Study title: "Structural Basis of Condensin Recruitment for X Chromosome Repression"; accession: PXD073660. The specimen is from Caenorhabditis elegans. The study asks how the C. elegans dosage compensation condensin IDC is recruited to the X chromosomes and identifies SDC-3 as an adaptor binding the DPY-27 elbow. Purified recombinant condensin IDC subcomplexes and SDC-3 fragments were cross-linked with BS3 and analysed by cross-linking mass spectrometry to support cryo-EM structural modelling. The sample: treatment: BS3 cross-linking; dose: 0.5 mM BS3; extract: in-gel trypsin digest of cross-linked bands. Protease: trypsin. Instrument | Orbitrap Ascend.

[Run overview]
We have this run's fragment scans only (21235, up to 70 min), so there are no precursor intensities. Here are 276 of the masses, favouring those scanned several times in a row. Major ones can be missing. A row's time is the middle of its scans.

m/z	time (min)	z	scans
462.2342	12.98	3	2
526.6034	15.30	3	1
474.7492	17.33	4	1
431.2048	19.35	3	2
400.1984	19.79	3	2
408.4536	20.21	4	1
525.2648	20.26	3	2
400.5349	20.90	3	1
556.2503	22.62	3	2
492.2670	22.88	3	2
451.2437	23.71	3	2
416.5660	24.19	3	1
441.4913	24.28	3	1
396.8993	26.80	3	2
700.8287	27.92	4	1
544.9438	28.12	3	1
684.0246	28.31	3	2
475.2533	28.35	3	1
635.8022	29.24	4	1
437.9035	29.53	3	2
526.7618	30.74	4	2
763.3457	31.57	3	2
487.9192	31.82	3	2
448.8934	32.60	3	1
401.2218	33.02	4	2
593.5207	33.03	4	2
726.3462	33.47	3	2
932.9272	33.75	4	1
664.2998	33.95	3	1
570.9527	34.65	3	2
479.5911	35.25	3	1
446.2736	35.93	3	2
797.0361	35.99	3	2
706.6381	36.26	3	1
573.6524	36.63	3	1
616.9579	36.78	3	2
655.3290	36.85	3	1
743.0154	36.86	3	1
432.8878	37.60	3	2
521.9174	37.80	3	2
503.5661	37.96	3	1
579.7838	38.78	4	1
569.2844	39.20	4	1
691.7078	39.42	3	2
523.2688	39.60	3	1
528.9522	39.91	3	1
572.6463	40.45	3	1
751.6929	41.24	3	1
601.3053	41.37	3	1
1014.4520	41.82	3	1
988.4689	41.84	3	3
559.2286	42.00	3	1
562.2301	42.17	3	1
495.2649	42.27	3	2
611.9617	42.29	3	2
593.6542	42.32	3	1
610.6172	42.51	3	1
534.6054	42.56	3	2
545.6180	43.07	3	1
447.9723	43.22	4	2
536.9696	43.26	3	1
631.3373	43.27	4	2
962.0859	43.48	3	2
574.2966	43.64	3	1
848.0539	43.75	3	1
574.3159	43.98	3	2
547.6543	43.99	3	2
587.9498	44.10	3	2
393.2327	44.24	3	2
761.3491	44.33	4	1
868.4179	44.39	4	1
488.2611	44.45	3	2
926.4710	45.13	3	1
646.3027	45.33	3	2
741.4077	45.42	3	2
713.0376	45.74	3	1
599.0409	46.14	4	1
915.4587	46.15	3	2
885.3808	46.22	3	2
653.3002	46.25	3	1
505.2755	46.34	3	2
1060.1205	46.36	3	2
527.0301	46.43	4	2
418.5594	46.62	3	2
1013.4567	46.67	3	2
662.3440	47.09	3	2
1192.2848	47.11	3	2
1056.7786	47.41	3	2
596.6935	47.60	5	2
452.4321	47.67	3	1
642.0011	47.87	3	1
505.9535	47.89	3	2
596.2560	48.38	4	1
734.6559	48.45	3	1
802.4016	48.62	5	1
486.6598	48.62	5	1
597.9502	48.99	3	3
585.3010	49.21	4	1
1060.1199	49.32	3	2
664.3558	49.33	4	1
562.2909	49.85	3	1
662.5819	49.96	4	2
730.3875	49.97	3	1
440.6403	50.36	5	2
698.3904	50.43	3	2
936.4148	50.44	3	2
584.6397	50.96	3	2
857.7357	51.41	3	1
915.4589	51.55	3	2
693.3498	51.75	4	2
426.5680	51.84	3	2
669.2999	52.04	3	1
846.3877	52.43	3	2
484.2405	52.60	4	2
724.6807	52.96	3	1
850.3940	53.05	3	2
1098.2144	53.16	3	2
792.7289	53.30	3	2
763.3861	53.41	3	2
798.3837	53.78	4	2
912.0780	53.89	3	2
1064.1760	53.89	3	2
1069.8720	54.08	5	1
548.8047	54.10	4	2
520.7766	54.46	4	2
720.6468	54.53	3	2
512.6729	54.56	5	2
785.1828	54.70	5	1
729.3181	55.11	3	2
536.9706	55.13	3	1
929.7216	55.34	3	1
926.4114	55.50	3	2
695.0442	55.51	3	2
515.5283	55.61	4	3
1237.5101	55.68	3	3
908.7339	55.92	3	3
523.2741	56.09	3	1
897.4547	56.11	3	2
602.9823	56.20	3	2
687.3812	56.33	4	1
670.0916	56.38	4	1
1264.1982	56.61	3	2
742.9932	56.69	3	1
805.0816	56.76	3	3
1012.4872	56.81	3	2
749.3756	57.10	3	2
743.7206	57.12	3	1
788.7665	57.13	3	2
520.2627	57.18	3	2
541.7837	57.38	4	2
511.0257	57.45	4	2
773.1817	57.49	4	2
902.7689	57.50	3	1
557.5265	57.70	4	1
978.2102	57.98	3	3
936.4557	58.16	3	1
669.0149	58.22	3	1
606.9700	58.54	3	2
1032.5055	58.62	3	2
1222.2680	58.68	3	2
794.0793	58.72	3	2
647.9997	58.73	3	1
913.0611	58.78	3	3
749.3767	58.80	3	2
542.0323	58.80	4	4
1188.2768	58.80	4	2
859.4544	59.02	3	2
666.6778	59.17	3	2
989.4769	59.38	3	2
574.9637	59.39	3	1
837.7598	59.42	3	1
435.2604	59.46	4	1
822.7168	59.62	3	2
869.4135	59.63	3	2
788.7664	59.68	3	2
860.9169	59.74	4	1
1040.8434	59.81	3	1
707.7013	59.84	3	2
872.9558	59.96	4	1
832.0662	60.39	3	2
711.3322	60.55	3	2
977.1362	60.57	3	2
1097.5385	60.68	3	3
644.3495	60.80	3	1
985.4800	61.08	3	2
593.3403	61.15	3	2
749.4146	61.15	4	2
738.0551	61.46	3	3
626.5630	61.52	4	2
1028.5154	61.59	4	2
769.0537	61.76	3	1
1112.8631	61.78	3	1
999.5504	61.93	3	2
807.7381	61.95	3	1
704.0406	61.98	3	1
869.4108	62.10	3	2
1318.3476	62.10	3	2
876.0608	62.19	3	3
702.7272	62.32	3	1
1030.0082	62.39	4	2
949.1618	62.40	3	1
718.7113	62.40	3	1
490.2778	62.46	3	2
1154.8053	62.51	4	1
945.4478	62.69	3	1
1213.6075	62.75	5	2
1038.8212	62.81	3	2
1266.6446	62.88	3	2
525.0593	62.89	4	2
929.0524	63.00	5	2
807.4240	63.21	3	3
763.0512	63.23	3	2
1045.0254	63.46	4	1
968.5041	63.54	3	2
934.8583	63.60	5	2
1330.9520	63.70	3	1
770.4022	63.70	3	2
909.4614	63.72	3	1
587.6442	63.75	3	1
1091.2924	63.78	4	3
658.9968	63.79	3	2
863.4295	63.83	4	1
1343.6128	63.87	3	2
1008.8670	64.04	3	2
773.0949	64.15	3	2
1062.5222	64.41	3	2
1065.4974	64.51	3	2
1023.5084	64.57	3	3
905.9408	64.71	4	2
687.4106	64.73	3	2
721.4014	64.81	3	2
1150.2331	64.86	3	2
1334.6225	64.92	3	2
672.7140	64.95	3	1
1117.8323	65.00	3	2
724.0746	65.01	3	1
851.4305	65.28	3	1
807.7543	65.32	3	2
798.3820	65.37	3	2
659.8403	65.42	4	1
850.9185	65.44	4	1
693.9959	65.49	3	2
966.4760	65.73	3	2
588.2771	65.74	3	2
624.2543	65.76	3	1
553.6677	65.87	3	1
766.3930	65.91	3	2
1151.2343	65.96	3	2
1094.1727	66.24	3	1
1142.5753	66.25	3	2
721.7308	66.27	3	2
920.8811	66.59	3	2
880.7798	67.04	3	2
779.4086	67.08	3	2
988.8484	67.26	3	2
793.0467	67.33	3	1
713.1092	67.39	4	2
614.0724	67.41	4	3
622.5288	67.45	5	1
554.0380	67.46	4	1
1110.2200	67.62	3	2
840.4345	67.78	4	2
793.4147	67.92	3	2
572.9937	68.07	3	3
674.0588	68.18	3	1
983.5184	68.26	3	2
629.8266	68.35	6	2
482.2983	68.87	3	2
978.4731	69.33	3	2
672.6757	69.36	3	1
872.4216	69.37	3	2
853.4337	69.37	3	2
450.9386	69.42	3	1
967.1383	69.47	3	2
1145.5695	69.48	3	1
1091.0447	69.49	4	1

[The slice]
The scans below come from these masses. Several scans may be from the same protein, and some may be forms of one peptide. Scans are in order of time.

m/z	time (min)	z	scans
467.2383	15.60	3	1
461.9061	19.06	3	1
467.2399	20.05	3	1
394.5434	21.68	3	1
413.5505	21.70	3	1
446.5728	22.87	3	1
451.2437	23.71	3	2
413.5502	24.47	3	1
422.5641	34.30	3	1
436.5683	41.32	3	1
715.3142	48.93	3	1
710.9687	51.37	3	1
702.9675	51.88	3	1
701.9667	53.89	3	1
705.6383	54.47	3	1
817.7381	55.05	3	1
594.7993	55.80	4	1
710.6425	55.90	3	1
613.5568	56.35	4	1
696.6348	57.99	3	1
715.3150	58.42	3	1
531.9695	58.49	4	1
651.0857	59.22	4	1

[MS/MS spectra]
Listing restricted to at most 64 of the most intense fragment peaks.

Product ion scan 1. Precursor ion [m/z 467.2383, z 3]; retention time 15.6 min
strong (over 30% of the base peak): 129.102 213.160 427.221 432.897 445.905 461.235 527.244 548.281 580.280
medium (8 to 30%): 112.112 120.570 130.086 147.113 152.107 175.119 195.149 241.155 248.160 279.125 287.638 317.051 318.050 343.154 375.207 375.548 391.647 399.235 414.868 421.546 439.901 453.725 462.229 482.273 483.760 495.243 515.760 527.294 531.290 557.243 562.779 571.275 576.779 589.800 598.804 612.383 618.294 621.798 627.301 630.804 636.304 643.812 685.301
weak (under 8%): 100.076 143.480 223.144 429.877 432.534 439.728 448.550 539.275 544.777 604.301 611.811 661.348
Suggested sequence: [Delta:H(2)C(2)]-LTENRHEM[Oxidation]VTK
Certainty: leaning, 80%
From: Condensin complex subunit capg-1 (capg-1, G5EFJ4), if the peptide is right
Peak assignments: 112.112 -> a1 | 129.102 -> y1-H2O | 130.086 -> y1-NH3 | 147.113 -> y1 | 213.160 -> a2 | 223.144 -> b2-H2O | 241.155 -> b2 | 248.160 -> y2 | 445.905 -> prec-CH4SO+++ | 453.725 -> b7++ | 461.235 -> prec-H2O+++ | 483.760 -> y8-CH4SO++ | 515.760 -> y8++ | 527.244 -> b8++ | 548.281 -> y9-CH4SO++ | 571.275 -> y9-H2O++ | 576.779 -> b9++ | 580.280 -> y9++ | 598.804 -> y10-CH4SO++ | 618.294 -> b10-H2O++ | 621.798 -> y10-H2O++ | 627.301 -> b10++ | 630.804 -> y10++

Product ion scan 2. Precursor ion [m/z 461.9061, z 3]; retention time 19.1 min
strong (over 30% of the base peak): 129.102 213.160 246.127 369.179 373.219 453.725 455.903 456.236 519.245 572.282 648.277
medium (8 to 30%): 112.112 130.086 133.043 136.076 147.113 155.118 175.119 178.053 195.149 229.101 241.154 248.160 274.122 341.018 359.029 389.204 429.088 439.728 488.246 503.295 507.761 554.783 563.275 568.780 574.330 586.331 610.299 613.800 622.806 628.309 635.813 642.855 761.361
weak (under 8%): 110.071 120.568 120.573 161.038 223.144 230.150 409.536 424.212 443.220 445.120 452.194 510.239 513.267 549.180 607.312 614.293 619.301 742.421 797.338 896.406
Suggested sequence: [Delta:H(2)C(2)]-LTENRHEMVTK
Certainty: leaning, 75%
From: Condensin complex subunit capg-1 (capg-1, G5EFJ4), if the peptide is right
Peak assignments: 110.071 -> imm H | 112.112 -> a1 | 129.102 -> y1-H2O | 130.086 -> y1-NH3 | 147.113 -> y1 | 213.160 -> a2 | 223.144 -> b2-H2O | 230.150 -> y2-H2O | 241.154 -> b2 | 248.160 -> y2 | 389.204 -> b6++ | 453.725 -> b7++ | 455.903 -> prec-H2O+++ | 456.236 -> prec-NH3+++ | 507.761 -> y8++ | 510.239 -> b8-H2O++ | 519.245 -> b8++ | 563.275 -> y9-H2O++ | 568.780 -> b9++ | 572.282 -> y9++ | 607.312 -> y5 | 610.299 -> b10-H2O++ | 613.800 -> y10-H2O++ | 614.293 -> y10-NH3++ | 619.301 -> b10++ | 622.806 -> y10++

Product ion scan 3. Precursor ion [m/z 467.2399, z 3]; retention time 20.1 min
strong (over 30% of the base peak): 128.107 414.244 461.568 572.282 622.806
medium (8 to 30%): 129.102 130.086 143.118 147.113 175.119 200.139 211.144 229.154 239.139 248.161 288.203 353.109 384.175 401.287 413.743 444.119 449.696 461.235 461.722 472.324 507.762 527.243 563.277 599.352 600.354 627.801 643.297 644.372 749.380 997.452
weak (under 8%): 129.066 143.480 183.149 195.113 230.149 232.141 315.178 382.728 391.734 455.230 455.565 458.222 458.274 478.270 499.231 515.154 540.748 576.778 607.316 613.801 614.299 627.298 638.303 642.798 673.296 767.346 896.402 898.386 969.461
Suggested sequence: [Acetyl]-LTENRHEMVTK
Certainty: fairly confident, 90%
From: Condensin complex subunit capg-1 (capg-1, G5EFJ4)
Peak assignments: 128.107 -> a1 | 129.102 -> y1-H2O | 130.086 -> y1-NH3 | 147.113 -> y1 | 229.154 -> a2 | 230.149 -> y2-H2O | 239.139 -> b2-H2O | 248.161 -> y2 | 461.235 -> prec-H2O+++ | 461.568 -> prec-H2O+++ M+1 | 461.722 -> b7++ | 478.270 -> y4 | 507.762 -> y8++ | 527.243 -> b8++ | 563.277 -> y9-H2O++ | 572.282 -> y9++ | 576.778 -> b9++ | 607.316 -> y5 | 613.801 -> y10-H2O++ | 614.299 -> y10-NH3++ | 622.806 -> y10++ | 627.298 -> b10++

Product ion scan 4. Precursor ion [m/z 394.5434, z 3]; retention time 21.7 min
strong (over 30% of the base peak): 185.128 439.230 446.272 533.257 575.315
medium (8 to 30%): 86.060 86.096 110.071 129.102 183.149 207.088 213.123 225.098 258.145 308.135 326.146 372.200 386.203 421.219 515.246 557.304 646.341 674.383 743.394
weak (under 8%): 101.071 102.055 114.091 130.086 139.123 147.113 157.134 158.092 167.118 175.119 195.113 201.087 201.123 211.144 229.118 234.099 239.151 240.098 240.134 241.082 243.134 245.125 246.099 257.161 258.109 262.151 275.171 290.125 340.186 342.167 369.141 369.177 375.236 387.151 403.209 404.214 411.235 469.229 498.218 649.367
Suggested sequence: HSTLPLEEQK
Certainty: confident, 99%
From: Condensin complex subunit capg-1 (capg-1, G5EFJ4)
Peak assignments: 86.096 -> imm L/I | 101.071 -> imm Q | 102.055 -> imm E | 110.071 -> imm H | 129.102 -> y1-H2O | 130.086 -> y1-NH3 | 147.113 -> y1 | 183.149 -> int LP-CO | 207.088 -> b2-H2O | 211.144 -> int LP | 225.098 -> b2 | 240.098 -> int EQ-H2O | 243.134 -> int LE | 257.161 -> y2-H2O | 258.109 -> int EQ | 258.145 -> y2-NH3 | 275.171 -> y2 | 308.135 -> b3-H2O | 326.146 -> b3 | 340.186 -> int PLE | 369.141 -> int EEQ-H2O | 372.200 -> y6++ | 386.203 -> y3-H2O | 387.151 -> int EEQ | 404.214 -> y3 | 411.235 -> a4 | 421.219 -> b4-H2O | 439.230 -> b4 | 469.229 -> int PLEE | 515.246 -> y4-H2O | 533.257 -> y4 | 646.341 -> y5 | 649.367 -> b6 | 743.394 -> y6

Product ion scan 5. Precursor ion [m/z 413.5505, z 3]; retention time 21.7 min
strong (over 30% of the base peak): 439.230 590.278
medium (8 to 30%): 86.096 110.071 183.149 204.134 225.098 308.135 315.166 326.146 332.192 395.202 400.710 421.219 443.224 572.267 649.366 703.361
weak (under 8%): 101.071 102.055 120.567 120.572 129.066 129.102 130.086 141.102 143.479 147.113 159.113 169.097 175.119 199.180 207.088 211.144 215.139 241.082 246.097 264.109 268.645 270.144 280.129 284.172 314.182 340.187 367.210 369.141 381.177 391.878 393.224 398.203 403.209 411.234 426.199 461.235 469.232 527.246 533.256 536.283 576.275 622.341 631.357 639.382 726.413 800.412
Suggested sequence: HSTLPLEEQK[Carbamidomethyl]
Certainty: doubtful, 25%
From: Condensin complex subunit capg-1 (capg-1, G5EFJ4), if the peptide is right
Peak assignments: 86.096 -> imm L/I | 101.071 -> imm Q | 102.055 -> imm E | 110.071 -> imm H | 183.149 -> int LP-CO | 204.134 -> y1 | 207.088 -> b2-H2O | 211.144 -> int LP | 215.139 -> int TL | 225.098 -> b2 | 268.645 -> b5++ | 308.135 -> b3-H2O | 314.182 -> y2-H2O | 315.166 -> y2-NH3 | 326.146 -> b3 | 332.192 -> y2 | 340.187 -> int PLE | 400.710 -> y6++ | 411.234 -> a4 | 421.219 -> b4-H2O | 439.230 -> b4 | 443.224 -> y3-H2O | 461.235 -> y3 | 469.232 -> int PLEE | 536.283 -> b5 | 572.267 -> y4-H2O | 590.278 -> y4 | 631.357 -> b6-H2O | 649.366 -> b6 | 703.361 -> y5 | 800.412 -> y6

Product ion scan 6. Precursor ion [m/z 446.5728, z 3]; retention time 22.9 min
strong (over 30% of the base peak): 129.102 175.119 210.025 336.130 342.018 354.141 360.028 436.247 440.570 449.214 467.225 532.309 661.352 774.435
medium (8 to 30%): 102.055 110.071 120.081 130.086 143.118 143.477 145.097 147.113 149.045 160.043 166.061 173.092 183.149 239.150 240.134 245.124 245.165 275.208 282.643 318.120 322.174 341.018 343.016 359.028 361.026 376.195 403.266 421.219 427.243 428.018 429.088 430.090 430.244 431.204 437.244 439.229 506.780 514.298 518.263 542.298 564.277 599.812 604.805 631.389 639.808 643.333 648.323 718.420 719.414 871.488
Suggested sequence: [Formyl]-HSTLPLEEQKK
Certainty: fairly confident, 85%
From: Condensin complex subunit capg-1 (capg-1, G5EFJ4)
Peak assignments: 102.055 -> imm E | 110.071 -> imm H | 129.102 -> y1-H2O | 130.086 -> y1-NH3 | 147.113 -> y1 | 166.061 -> b1 | 275.208 -> y2 | 282.643 -> b5++ | 322.174 -> y5-H2O++ | 336.130 -> b3-H2O | 354.141 -> b3 | 403.266 -> y3 | 427.243 -> y7-H2O++ | 436.247 -> y7++ | 439.229 -> a4 | 440.570 -> prec-H2O+++ | 449.214 -> b4-H2O | 467.225 -> b4 | 514.298 -> y4-H2O | 532.309 -> y4 | 564.277 -> b5 | 661.352 -> y5 | 774.435 -> y6 | 871.488 -> y7

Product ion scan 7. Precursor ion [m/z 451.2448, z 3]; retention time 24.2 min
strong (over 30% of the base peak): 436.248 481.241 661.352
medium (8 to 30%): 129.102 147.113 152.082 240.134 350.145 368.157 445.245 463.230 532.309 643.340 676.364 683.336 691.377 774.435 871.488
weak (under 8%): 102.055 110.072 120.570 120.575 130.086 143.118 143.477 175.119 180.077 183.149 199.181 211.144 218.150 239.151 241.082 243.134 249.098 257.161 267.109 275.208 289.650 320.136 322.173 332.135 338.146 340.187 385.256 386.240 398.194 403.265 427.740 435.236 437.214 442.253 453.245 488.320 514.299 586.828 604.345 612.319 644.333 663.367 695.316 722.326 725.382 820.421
Compared with scan 6, the neutral mass is about 14.02 Da heavier. Recurring here: scan 6's y1, y2, y3, y4, y5, y6, y7 and y7++. Shifted by that mass, divided by the ion's charge: scan 6's b1 to 180.077, b3 to 368.157, b4 to 481.241, b5++ to 289.650.
Suggested sequence: [Acetyl]-HSTLPLEEQKK
Certainty: fairly confident, 90%
From: Condensin complex subunit capg-1 (capg-1, G5EFJ4)
Peak assignments: 102.055 -> imm E | 110.072 -> imm H | 129.102 -> y1-H2O | 130.086 -> y1-NH3 | 147.113 -> y1 | 152.082 -> a1 | 180.077 -> b1 | 183.149 -> int LP-CO | 211.144 -> int LP | 243.134 -> int LE | 249.098 -> b2-H2O | 257.161 -> int QK | 267.109 -> b2 | 275.208 -> y2 | 289.650 -> b5++ | 322.173 -> y5-H2O++ | 340.187 -> int PLE | 350.145 -> b3-H2O | 368.157 -> b3 | 385.256 -> y3-H2O | 386.240 -> y3-NH3 | 403.265 -> y3 | 436.248 -> y7++ | 445.245 -> prec-H2O+++ | 453.245 -> a4 | 463.230 -> b4-H2O | 481.241 -> b4 | 514.299 -> y4-H2O | 532.309 -> y4 | 586.828 -> y10++ | 643.340 -> y5-H2O | 661.352 -> y5 | 676.364 -> prec++ | 691.377 -> b6 | 725.382 -> int PLEEQK | 774.435 -> y6 | 820.421 -> b7 | 871.488 -> y7

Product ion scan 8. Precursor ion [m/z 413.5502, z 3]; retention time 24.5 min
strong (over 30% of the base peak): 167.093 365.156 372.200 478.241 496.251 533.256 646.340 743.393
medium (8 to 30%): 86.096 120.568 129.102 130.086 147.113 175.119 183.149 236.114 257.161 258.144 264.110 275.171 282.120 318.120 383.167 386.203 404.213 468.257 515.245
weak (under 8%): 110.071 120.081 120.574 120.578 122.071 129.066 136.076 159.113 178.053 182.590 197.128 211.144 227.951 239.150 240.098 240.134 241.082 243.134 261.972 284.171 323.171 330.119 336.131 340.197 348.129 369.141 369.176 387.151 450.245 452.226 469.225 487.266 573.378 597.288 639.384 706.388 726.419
Compared with scan 4, this peptide measures about 57.02 Da heavier. The peaks in common include scan 4's y1, y2, y3, y4, y5, y6 and y6++. Moved by the same mass: that scan's b2 to 282.120, b3 to 383.167, b4 to 496.251, b6 to 706.388.
Suggested sequence: [Carbamidomethyl]-HSTLPLEEQK
Certainty: tentative, 60%
Other contenders: H[Carbamidomethyl]STLPLEEQK [doubtful, 15%]
Positional isomers that this scan does not fully resolve.
From: Condensin complex subunit capg-1 (capg-1, G5EFJ4), if the peptide is right
Peak assignments (top candidate): 86.096 -> imm L/I | 110.071 -> imm H | 129.102 -> y1-H2O | 130.086 -> y1-NH3 | 147.113 -> y1 | 167.093 -> a1 | 183.149 -> int LP-CO | 211.144 -> int LP | 243.134 -> int LE | 257.161 -> y2-H2O | 258.144 -> y2-NH3 | 264.110 -> b2-H2O | 275.171 -> y2 | 282.120 -> b2 | 365.156 -> b3-H2O | 369.141 -> int EEQ-H2O | 372.200 -> y6++ | 383.167 -> b3 | 386.203 -> y3-H2O | 387.151 -> int EEQ | 404.213 -> y3 | 468.257 -> a4 | 478.241 -> b4-H2O | 496.251 -> b4 | 515.245 -> y4-H2O | 533.256 -> y4 | 597.288 -> int PLEEQ | 646.340 -> y5 | 706.388 -> b6 | 743.393 -> y6

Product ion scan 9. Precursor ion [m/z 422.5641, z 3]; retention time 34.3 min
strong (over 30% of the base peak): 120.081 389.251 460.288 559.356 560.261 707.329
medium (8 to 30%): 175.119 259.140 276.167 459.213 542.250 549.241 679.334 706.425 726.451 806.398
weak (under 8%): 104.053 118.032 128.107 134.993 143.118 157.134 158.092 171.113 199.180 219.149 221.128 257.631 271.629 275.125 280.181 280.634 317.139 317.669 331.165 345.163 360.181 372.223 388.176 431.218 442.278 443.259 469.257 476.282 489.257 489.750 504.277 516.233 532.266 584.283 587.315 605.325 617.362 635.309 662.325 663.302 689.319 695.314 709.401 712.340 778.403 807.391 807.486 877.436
Suggested sequence: RC[Carbamidomethyl]AATFVALTR
Certainty: confident, 99%
From: Condensin complex subunit capg-1 (capg-1, G5EFJ4)
Peak assignments: 120.081 -> imm F | 143.118 -> int VA-CO | 158.092 -> y1-NH3 | 171.113 -> int VA | 175.119 -> y1 | 259.140 -> y2-NH3 | 271.629 -> b5-H2O++ | 276.167 -> y2 | 280.181 -> y5++ | 280.634 -> b5++ | 317.139 -> b2 | 345.163 -> b6-H2O++ | 360.181 -> a3 | 372.223 -> y3-NH3 | 388.176 -> b3 | 389.251 -> y3 | 431.218 -> a4 | 442.278 -> y4-H2O | 443.259 -> y4-NH3 | 459.213 -> b4 | 460.288 -> y4 | 532.266 -> a5 | 542.250 -> b5-H2O | 559.356 -> y5 | 560.261 -> b5 | 679.334 -> a6 | 689.319 -> b6-H2O | 706.425 -> y6 | 707.329 -> b6 | 778.403 -> a7 | 806.398 -> b7 | 877.436 -> b8

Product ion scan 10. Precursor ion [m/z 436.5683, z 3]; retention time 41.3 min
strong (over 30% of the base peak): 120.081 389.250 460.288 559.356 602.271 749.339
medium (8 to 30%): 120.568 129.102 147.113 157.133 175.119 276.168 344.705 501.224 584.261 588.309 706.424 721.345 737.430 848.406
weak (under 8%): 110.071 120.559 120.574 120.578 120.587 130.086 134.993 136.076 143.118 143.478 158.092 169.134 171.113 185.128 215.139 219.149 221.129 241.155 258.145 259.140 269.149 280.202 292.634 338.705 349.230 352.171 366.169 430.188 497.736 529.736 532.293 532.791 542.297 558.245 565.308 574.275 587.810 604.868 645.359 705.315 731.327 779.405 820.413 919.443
Relative to scan 9, this peptide measures about 42.01 Da heavier. Recurring here: that scan's y1, y2, y3, y4, y5 and y6. Shifted by that mass: scan 9's b3 to 430.188, b4 to 501.224, b5 to 602.271, b6 to 749.339, b7 to 848.406.
Suggested sequence: [Acetyl]-RC[Carbamidomethyl]AATFVALTR
Certainty: leaning, 80%
From: Condensin complex subunit capg-1 (capg-1, G5EFJ4), if the peptide is right
Peak assignments: 120.081 -> imm F | 143.118 -> int VA-CO | 157.133 -> int AL-CO | 158.092 -> y1-NH3 | 171.113 -> int VA | 175.119 -> y1 | 185.128 -> int AL | 215.139 -> int LT | 259.140 -> y2-NH3 | 276.168 -> y2 | 292.634 -> b5-H2O++ | 366.169 -> b6-H2O++ | 389.250 -> y3 | 430.188 -> b3 | 460.288 -> y4 | 501.224 -> b4 | 559.356 -> y5 | 574.275 -> a5 | 584.261 -> b5-H2O | 602.271 -> b5 | 706.424 -> y6 | 721.345 -> a6 | 731.327 -> b6-H2O | 749.339 -> b6 | 820.413 -> a7 | 848.406 -> b7 | 919.443 -> b8

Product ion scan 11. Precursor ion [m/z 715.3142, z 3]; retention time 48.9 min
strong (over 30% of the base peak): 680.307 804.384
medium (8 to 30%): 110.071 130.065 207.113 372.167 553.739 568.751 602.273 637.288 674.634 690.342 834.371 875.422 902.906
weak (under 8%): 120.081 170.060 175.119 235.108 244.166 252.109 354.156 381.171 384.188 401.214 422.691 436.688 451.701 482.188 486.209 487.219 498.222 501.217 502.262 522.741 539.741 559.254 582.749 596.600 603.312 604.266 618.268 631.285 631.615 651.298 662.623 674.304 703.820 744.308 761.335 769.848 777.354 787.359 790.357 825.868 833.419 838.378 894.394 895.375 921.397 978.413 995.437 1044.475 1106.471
Suggested sequence: SFHNFFDM[Carbamidomethyl]WANSTTPER
Certainty: leaning, 70%
Other contenders: SFHNFFD[Carbamidomethyl]MWANSTTPER [doubtful, 5%]
Positional isomers that this scan does not fully resolve.
From: Condensin complex subunit capg-1 (capg-1, G5EFJ4), if the peptide is right
Peak assignments (top candidate): 110.071 -> imm H | 120.081 -> imm F | 175.119 -> y1 | 207.113 -> a2 | 235.108 -> b2 | 354.156 -> b3-H2O | 372.167 -> b3 | 384.188 -> y3-NH3 | 401.214 -> y3 | 486.209 -> b4 | 502.262 -> y4 | 522.741 -> y9-NH3++ | 603.312 -> y5 | 690.342 -> y6 | 787.359 -> y7-NH3 | 804.384 -> y7 | 875.422 -> y8 | 895.375 -> b7 | 1044.475 -> y9-NH3

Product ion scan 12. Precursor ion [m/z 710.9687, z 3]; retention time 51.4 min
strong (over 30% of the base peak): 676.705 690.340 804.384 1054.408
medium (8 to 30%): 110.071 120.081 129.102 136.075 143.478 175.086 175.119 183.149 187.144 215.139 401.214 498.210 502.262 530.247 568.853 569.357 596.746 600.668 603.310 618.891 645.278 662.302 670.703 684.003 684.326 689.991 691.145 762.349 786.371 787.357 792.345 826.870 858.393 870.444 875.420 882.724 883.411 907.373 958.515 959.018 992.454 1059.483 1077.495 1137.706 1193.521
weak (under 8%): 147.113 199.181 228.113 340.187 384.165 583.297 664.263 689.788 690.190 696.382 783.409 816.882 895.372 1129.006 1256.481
Suggested sequence: [Formyl]-SFHNFFDMW[Oxidation]ANSTTPER
Certainty: tentative, 40%
From: Condensin complex subunit capg-1 (capg-1, G5EFJ4), if the peptide is right
Peak assignments: 110.071 -> imm H | 120.081 -> imm F | 175.119 -> y1 | 401.214 -> y3 | 502.262 -> y4 | 530.247 -> y9-H2O++ | 603.310 -> y5 | 664.263 -> b10++ | 690.340 -> y6 | 786.371 -> y7-H2O | 787.357 -> y7-NH3 | 804.384 -> y7 | 858.393 -> y8-NH3 | 875.420 -> y8 | 1054.408 -> b8 | 1059.483 -> y9-H2O | 1077.495 -> y9 | 1256.481 -> b9

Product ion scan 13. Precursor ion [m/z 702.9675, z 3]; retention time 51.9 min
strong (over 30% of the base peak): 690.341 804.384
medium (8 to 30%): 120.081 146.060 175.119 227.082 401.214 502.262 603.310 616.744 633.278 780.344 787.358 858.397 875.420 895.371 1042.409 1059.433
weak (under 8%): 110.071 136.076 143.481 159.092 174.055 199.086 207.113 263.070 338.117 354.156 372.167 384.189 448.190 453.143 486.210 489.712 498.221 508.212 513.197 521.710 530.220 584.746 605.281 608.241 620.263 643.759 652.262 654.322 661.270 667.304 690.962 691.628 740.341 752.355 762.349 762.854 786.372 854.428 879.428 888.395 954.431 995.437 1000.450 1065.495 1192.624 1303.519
Suggested sequence: SFHNFFDM[Oxidation]W[Trp->Kynurenin]ANSTTPER
Certainty: fairly confident, 90%
From: Condensin complex subunit capg-1 (capg-1, G5EFJ4)
Peak assignments: 110.071 -> imm H | 120.081 -> imm F | 159.092 -> imm W | 175.119 -> y1 | 207.113 -> a2 | 263.070 -> int DM[Oxidation] | 338.117 -> int M[Oxidation]W[Trp->Kynurenin] | 354.156 -> b3-H2O | 372.167 -> b3 | 384.189 -> y3-NH3 | 401.214 -> y3 | 448.190 -> b7++ | 453.143 -> int DM[Oxidation]W[Trp->Kynurenin] | 486.210 -> b4 | 502.262 -> y4 | 513.197 -> b8-NH3++ | 521.710 -> b8++ | 603.310 -> y5 | 605.281 -> a5 | 616.744 -> b9++ | 633.278 -> b5 | 652.262 -> b10++ | 690.341 -> y6 | 752.355 -> a6 | 780.344 -> b6 | 786.372 -> y7-H2O | 787.358 -> y7-NH3 | 804.384 -> y7 | 858.397 -> y8-NH3 | 875.420 -> y8 | 895.371 -> b7 | 1042.409 -> b8 | 1065.495 -> y9 | 1303.519 -> b10

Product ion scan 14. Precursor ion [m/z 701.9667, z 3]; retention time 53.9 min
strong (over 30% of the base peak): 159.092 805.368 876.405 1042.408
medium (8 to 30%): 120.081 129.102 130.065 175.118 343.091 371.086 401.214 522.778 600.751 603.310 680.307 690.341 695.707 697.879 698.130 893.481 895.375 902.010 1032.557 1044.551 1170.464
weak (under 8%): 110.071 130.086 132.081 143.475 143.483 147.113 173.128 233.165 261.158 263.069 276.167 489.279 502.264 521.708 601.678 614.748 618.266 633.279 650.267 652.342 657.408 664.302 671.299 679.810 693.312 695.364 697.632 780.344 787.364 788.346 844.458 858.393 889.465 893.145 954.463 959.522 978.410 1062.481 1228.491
Against scan 13, this peptide measures about 3.00 Da lighter. Recurring here: scan 13's b7, b8, b8++, y1, y3, y4, y5 and y6. Moved by the same mass: scan 13's y9 to 1062.481.
Suggested sequence: SFHNFFDM[Oxidation]WAN[Deamidated]STTPER
Certainty: confident, 99%
From: Condensin complex subunit capg-1 (capg-1, G5EFJ4)
Peak assignments: 110.071 -> imm H | 120.081 -> imm F | 159.092 -> imm W | 175.118 -> y1 | 263.069 -> int DM[Oxidation] | 401.214 -> y3 | 502.264 -> y4 | 521.708 -> b8++ | 603.310 -> y5 | 614.748 -> b9++ | 633.279 -> b5 | 650.267 -> b10++ | 690.341 -> y6 | 780.344 -> b6 | 787.364 -> y7-H2O | 788.346 -> y7-NH3 | 805.368 -> y7 | 858.393 -> y8-H2O | 876.405 -> y8 | 895.375 -> b7 | 978.410 -> b8-CH4SO | 1042.408 -> b8 | 1062.481 -> y9 | 1228.491 -> b9

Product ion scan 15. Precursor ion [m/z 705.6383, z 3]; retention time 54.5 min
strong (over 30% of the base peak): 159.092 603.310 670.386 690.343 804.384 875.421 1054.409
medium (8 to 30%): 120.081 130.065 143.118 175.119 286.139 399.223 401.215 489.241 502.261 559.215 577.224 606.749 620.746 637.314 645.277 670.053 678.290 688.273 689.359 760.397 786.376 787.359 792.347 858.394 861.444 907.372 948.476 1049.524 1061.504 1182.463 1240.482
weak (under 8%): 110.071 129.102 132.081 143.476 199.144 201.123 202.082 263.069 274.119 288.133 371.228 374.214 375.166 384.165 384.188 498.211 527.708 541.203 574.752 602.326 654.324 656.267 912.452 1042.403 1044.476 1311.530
Compared with scan 13, the neutral mass is about 8.01 Da heavier. Recurring here: that scan's y1, y3, y4, y5, y6, y7 and y8. Shifted by that mass, divided by the ion's charge: that scan's b9++ to 620.746, b10 to 1311.530, b10++ to 656.267.
Suggested sequence: S[Formyl]FHNFFDMWANSTTPER
Certainty: leaning, 70%
Other contenders: [Formyl]-SFHNFFDMWANSTTPER [doubtful, 5%]
Positional isomers that this scan does not fully resolve.
From: Condensin complex subunit capg-1 (capg-1, G5EFJ4), if the peptide is right
Peak assignments (top candidate): 110.071 -> imm H | 120.081 -> imm F | 159.092 -> imm W | 175.119 -> y1 | 202.082 -> int NS | 384.188 -> y3-NH3 | 401.215 -> y3 | 502.261 -> y4 | 527.708 -> b8++ | 603.310 -> y5 | 620.746 -> b9++ | 645.277 -> y11-H2O++ | 656.267 -> b10++ | 690.343 -> y6 | 786.376 -> y7-H2O | 787.359 -> y7-NH3 | 792.347 -> y13-H2O++ | 804.384 -> y7 | 875.421 -> y8 | 1044.476 -> y9-NH3 | 1054.409 -> b8 | 1061.504 -> y9 | 1240.482 -> b9 | 1311.530 -> b10

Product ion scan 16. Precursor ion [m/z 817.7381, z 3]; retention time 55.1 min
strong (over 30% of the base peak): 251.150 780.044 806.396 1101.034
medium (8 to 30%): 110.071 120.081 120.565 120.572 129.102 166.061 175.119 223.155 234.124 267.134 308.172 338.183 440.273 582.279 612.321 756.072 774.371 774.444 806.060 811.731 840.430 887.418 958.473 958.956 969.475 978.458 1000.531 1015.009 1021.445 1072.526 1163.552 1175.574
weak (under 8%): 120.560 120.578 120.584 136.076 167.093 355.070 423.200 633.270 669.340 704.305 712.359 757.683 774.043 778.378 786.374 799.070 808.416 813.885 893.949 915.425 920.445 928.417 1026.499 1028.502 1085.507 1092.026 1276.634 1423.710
Suggested sequence: IHGDLESYIFLH[Carbamidomethyl]ELDGDKHR
Certainty: tentative, 60%
Other contenders: IHGDLESYIFLHE[Carbamidomethyl]LDGDKHR [doubtful, 10%]
Positional isomers that this scan does not fully resolve.
From: Condensin complex subunit capg-1 (capg-1, G5EFJ4), if the peptide is right
Peak assignments (top candidate): 110.071 -> imm H | 120.081 -> imm F | 136.076 -> imm Y | 175.119 -> y1 | 223.155 -> a2 | 251.150 -> b2 | 308.172 -> b3 | 423.200 -> b4 | 440.273 -> y3 | 582.279 -> y9++ | 612.321 -> y5 | 712.359 -> y11++ | 780.044 -> y19+++ | 806.396 -> b13++ | 811.731 -> prec-H2O+++ | 840.430 -> y7 | 893.949 -> y14++ | 915.425 -> b8 | 920.445 -> b15++ | 958.473 -> y15++ | 969.475 -> y8 | 1015.009 -> y16++ | 1028.502 -> b9 | 1072.526 -> y17++ | 1092.026 -> y18-H2O++ | 1101.034 -> y18++ | 1163.552 -> y9 | 1175.574 -> b10 | 1276.634 -> y10 | 1423.710 -> y11

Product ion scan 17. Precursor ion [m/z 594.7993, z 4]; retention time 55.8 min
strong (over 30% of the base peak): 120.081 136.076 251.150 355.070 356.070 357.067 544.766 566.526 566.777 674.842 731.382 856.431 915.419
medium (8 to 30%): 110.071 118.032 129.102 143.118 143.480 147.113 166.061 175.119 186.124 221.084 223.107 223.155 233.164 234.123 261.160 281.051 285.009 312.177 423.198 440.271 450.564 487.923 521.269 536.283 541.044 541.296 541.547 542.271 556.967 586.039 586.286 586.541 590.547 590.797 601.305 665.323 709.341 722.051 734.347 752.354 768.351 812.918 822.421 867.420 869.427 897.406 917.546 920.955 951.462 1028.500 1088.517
Suggested sequence: IHGDLESYIFLHELD[Dehydrated]GDKHR
Certainty: tentative, 45%
Other contenders: IHGDLESYIFLHELDGD[Dehydrated]KHR [tentative, 45%]
Positional isomers that this scan does not fully resolve.
From: Condensin complex subunit capg-1 (capg-1, G5EFJ4)
Peak assignments (top candidate): 110.071 -> imm H | 120.081 -> imm F | 136.076 -> imm Y | 175.119 -> y1 | 223.155 -> a2 | 233.164 -> int IF-CO | 251.150 -> b2 | 261.160 -> int IF | 312.177 -> y2 | 423.198 -> b4 | 440.271 -> y3 | 487.923 -> y12+++ | 536.283 -> b5 | 544.766 -> y9++ | 566.526 -> y19++++ | 566.777 -> y19++++ M+1 | 590.547 -> prec-NH3++++ | 590.797 -> prec-NH3++++ M+1 | 601.305 -> y10++ | 665.323 -> b6 | 674.842 -> y11++ | 709.341 -> y6 | 731.382 -> y12++ | 734.347 -> b7-H2O | 752.354 -> b7 | 812.918 -> y13++ | 822.421 -> y7 | 856.431 -> y14++ | 897.406 -> b8-H2O | 915.419 -> b8 | 920.955 -> y15++ | 951.462 -> y8 | 1028.500 -> b9 | 1088.517 -> y9

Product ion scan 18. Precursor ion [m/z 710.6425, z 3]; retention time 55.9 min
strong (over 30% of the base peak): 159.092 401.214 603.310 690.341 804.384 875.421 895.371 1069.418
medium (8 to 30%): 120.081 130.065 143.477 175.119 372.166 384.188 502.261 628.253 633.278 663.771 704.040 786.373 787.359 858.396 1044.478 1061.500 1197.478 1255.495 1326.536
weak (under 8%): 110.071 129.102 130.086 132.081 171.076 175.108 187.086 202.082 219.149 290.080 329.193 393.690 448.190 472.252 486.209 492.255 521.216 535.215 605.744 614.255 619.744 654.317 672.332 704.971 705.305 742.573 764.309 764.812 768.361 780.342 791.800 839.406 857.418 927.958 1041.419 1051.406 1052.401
Suggested sequence: not identified

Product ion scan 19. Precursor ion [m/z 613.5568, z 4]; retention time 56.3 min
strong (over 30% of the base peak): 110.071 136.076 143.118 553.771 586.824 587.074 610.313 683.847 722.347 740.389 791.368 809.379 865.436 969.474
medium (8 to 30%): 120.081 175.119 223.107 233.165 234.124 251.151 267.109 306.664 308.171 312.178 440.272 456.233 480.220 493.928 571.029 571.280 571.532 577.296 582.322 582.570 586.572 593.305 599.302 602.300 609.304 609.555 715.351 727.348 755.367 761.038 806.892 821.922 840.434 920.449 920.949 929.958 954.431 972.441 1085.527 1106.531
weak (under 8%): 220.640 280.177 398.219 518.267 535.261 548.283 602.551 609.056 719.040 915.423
Suggested sequence: IHGD[Carbamidomethyl]LESYIFLHELDGDKHR
Certainty: tentative, 55%
Other contenders: IH[Carbamidomethyl]GDLESYIFLHELDGDKHR [doubtful, 15%]
Positional isomers that this scan does not fully resolve.
From: Condensin complex subunit capg-1 (capg-1, G5EFJ4), if the peptide is right
Peak assignments (top candidate): 110.071 -> imm H | 120.081 -> imm F | 136.076 -> imm Y | 175.119 -> y1 | 220.640 -> y3++ | 251.151 -> b2 | 267.109 -> int HE | 280.177 -> a3 | 306.664 -> y5++ | 308.171 -> b3 | 312.178 -> y2 | 398.219 -> int FLH | 440.272 -> y3 | 456.233 -> y11+++ | 480.220 -> b4 | 493.928 -> y12+++ | 548.283 -> y13+++ | 553.771 -> y9++ | 577.296 -> y14+++ | 593.305 -> b5 | 609.056 -> prec-H2O++++ | 609.304 -> prec-NH3++++ | 609.555 -> prec-NH3++++ M+1 | 610.313 -> y10++ | 683.847 -> y11++ | 715.351 -> y17+++ | 722.347 -> b6 | 727.348 -> y6 | 740.389 -> y12++ | 791.368 -> b7-H2O | 809.379 -> b7 | 821.922 -> y13++ | 840.434 -> y7 | 865.436 -> y14++ | 920.449 -> b15++ | 920.949 -> y15-H2O++ | 929.958 -> y15++ | 954.431 -> b8-H2O | 969.474 -> y8 | 972.441 -> b8 | 1085.527 -> b9 | 1106.531 -> y9

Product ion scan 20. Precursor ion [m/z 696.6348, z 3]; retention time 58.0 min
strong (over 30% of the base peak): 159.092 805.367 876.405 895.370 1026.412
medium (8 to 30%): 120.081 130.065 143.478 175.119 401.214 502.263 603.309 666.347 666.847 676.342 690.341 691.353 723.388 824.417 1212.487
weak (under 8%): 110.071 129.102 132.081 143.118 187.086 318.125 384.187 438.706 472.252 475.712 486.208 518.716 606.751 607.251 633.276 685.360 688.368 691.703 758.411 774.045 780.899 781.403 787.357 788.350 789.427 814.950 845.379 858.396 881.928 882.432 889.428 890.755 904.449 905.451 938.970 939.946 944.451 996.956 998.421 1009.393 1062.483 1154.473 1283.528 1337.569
Compared with scan 14, this peptide measures about 16.00 Da lighter. The peaks in common include that scan's y1, y3, y4, y5, y6, y7, y8 and y9. Moved by the same mass, divided by the ion's charge: that scan's b8 to 1026.412, b9 to 1212.487, b9++ to 606.751.
Suggested sequence: SFHNFFDMWAN[Deamidated]STTPER
Certainty: confident, 99%
From: Condensin complex subunit capg-1 (capg-1, G5EFJ4)
Peak assignments: 110.071 -> imm H | 120.081 -> imm F | 159.092 -> imm W | 175.119 -> y1 | 318.125 -> int MW | 384.187 -> y3-NH3 | 401.214 -> y3 | 438.706 -> y8++ | 486.208 -> b4 | 502.263 -> y4 | 603.309 -> y5 | 606.751 -> b9++ | 607.251 -> b9++ M+1 | 633.276 -> b5 | 690.341 -> y6 | 787.357 -> y7-H2O | 805.367 -> y7 | 858.396 -> y8-H2O | 876.405 -> y8 | 895.370 -> b7 | 998.421 -> a8 | 1009.393 -> b8-NH3 | 1026.412 -> b8 | 1062.483 -> y9 | 1212.487 -> b9 | 1283.528 -> b10

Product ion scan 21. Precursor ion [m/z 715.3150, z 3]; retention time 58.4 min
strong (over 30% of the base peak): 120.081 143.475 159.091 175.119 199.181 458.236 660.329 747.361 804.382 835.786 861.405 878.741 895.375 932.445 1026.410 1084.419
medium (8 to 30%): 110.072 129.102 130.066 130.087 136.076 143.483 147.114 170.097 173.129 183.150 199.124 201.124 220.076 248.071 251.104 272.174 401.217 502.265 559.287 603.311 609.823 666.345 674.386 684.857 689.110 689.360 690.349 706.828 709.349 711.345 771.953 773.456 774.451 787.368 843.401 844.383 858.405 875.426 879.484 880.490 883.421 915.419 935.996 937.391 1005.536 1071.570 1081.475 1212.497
Compared with scan 20, the neutral mass is about 56.04 Da heavier. The peaks in common include scan 20's b7, b8, b9 and y1. Moved by the same mass: that scan's y7 to 861.405, y8 to 932.445.
Suggested sequence: SFHNFFDMWANSTTPE[Carbamidomethyl]R
Certainty: leaning, 70%
From: Condensin complex subunit capg-1 (capg-1, G5EFJ4), if the peptide is right
Peak assignments: 110.072 -> imm H | 120.081 -> imm F | 159.091 -> imm W | 175.119 -> y1 | 458.236 -> y3 | 559.287 -> y4 | 660.329 -> y5 | 747.361 -> y6 | 843.401 -> y7-H2O | 844.383 -> y7-NH3 | 861.405 -> y7 | 895.375 -> b7 | 915.419 -> y8-NH3 | 932.445 -> y8 | 1026.410 -> b8 | 1212.497 -> b9

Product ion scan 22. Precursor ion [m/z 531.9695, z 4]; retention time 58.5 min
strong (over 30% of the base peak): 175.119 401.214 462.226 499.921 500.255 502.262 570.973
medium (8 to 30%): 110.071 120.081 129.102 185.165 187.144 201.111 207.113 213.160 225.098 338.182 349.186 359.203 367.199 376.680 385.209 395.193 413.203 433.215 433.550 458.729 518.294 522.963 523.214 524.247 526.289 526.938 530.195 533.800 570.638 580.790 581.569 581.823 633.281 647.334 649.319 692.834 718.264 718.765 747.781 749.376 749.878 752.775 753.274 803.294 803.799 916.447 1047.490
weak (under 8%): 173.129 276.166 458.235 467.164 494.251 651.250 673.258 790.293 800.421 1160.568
Suggested sequence: SFHNFFDMWANSTTPER with a calcium ion in place of two protons (+37.947 Da) (unlocalised)
Certainty: tentative, 40%
From: Condensin complex subunit capg-1 (capg-1, G5EFJ4), if the peptide is right
Peak assignments: 110.071 -> imm H | 120.081 -> imm F | 175.119 -> y1 | 201.111 -> y3++ | 207.113 -> a2 | 401.214 -> y3 | 467.164 -> b7++ | 502.262 -> y4 | 633.281 -> b5 | 673.258 -> y11++ | 718.264 -> b11++ | 718.765 -> b11++ M+1 | 752.775 -> b12-H2O++ | 753.274 -> b12-H2O++ M+1 | 803.294 -> b13-H2O++ | 803.799 -> b13-H2O++ M+1

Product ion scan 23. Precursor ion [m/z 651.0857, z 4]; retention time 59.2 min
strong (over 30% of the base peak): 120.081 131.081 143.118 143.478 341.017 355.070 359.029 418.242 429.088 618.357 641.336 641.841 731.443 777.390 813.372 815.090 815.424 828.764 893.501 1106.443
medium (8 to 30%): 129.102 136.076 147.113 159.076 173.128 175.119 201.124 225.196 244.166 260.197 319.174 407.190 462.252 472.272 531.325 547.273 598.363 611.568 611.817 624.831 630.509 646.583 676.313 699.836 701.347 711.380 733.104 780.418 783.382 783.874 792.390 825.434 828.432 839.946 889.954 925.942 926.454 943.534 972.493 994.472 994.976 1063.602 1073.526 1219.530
Suggested sequence: SALTKIHGDLESYIFLHELDGDK
Certainty: confident, 99%
From: Condensin complex subunit capg-1 (capg-1, G5EFJ4)
Peak assignments: 120.081 -> imm F | 129.102 -> y1-H2O | 131.081 -> a2 | 136.076 -> imm Y | 147.113 -> y1 | 159.076 -> b2 | 244.166 -> a3 | 407.190 -> y7++ | 462.252 -> b9++ | 547.273 -> y5 | 611.568 -> y21++++ | 611.817 -> y21++++ M+1 | 646.583 -> prec-H2O++++ | 676.313 -> y6 | 777.390 -> y20+++ | 783.382 -> y13++ | 813.372 -> y7 | 815.090 -> y21+++ | 815.424 -> y21+++ M+1 | 925.942 -> y16++ | 926.454 -> y8 | 994.472 -> y17++ | 994.976 -> y17++ M+1 | 1073.526 -> y9

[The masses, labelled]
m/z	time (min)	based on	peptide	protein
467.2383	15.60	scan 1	[Delta:H(2)C(2)]-LTENRHEM[Oxidation]VTK (uncertain)	capg-1, if the peptide is right
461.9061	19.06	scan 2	[Delta:H(2)C(2)]-LTENRHEMVTK (uncertain)	capg-1, if the peptide is right
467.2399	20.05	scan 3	[Acetyl]-LTENRHEMVTK	capg-1
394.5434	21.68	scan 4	HSTLPLEEQK	capg-1
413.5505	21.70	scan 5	HSTLPLEEQK[Carbamidomethyl] (only a guess)	capg-1, if the peptide is right
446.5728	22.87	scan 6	[Formyl]-HSTLPLEEQKK	capg-1
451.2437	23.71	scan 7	[Acetyl]-HSTLPLEEQKK	capg-1
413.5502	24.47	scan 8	[Carbamidomethyl]-HSTLPLEEQK (uncertain)	capg-1, if the peptide is right
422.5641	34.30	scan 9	RC[Carbamidomethyl]AATFVALTR	capg-1
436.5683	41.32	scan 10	[Acetyl]-RC[Carbamidomethyl]AATFVALTR (uncertain)	capg-1, if the peptide is right
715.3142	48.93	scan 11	SFHNFFDM[Carbamidomethyl]WANSTTPER (uncertain)	capg-1, if the peptide is right
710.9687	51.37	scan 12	[Formyl]-SFHNFFDMW[Oxidation]ANSTTPER (only a guess)	capg-1, if the peptide is right
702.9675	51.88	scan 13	SFHNFFDM[Oxidation]W[Trp->Kynurenin]ANSTTPER	capg-1
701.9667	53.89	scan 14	SFHNFFDM[Oxidation]WAN[Deamidated]STTPER	capg-1
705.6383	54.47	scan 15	S[Formyl]FHNFFDMWANSTTPER (uncertain)	capg-1, if the peptide is right
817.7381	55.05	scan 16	IHGDLESYIFLH[Carbamidomethyl]ELDGDKHR (uncertain)	capg-1, if the peptide is right
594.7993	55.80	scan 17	IHGDLESYIFLHELD[Dehydrated]GDKHR (site uncertain)	capg-1
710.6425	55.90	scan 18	unlabelled	-
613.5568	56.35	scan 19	IHGD[Carbamidomethyl]LESYIFLHELDGDKHR (uncertain)	capg-1, if the peptide is right
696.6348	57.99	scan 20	SFHNFFDMWAN[Deamidated]STTPER	capg-1
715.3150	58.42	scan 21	SFHNFFDMWANSTTPE[Carbamidomethyl]R (uncertain)	capg-1, if the peptide is right
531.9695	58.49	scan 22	SFHNFFDMWANSTTPER plus a calcium ion in place of two protons (+37.947 Da), site not determined (only a guess)	capg-1, if the peptide is right
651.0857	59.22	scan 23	SALTKIHGDLESYIFLHELDGDK	capg-1

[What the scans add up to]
- Scans 3, 4, 6, 7, 9, 13, 14, 17, 20 and 23: 7 peptides of Condensin complex subunit capg-1 (capg-1, G5EFJ4). These scans cover residues 893-920, 923-944 and 987-1011 of its 1153 residues. Scans 1, 2, 5, 8, 10, 11, 12, 15, 16, 19, 21 and 22 may belong here too.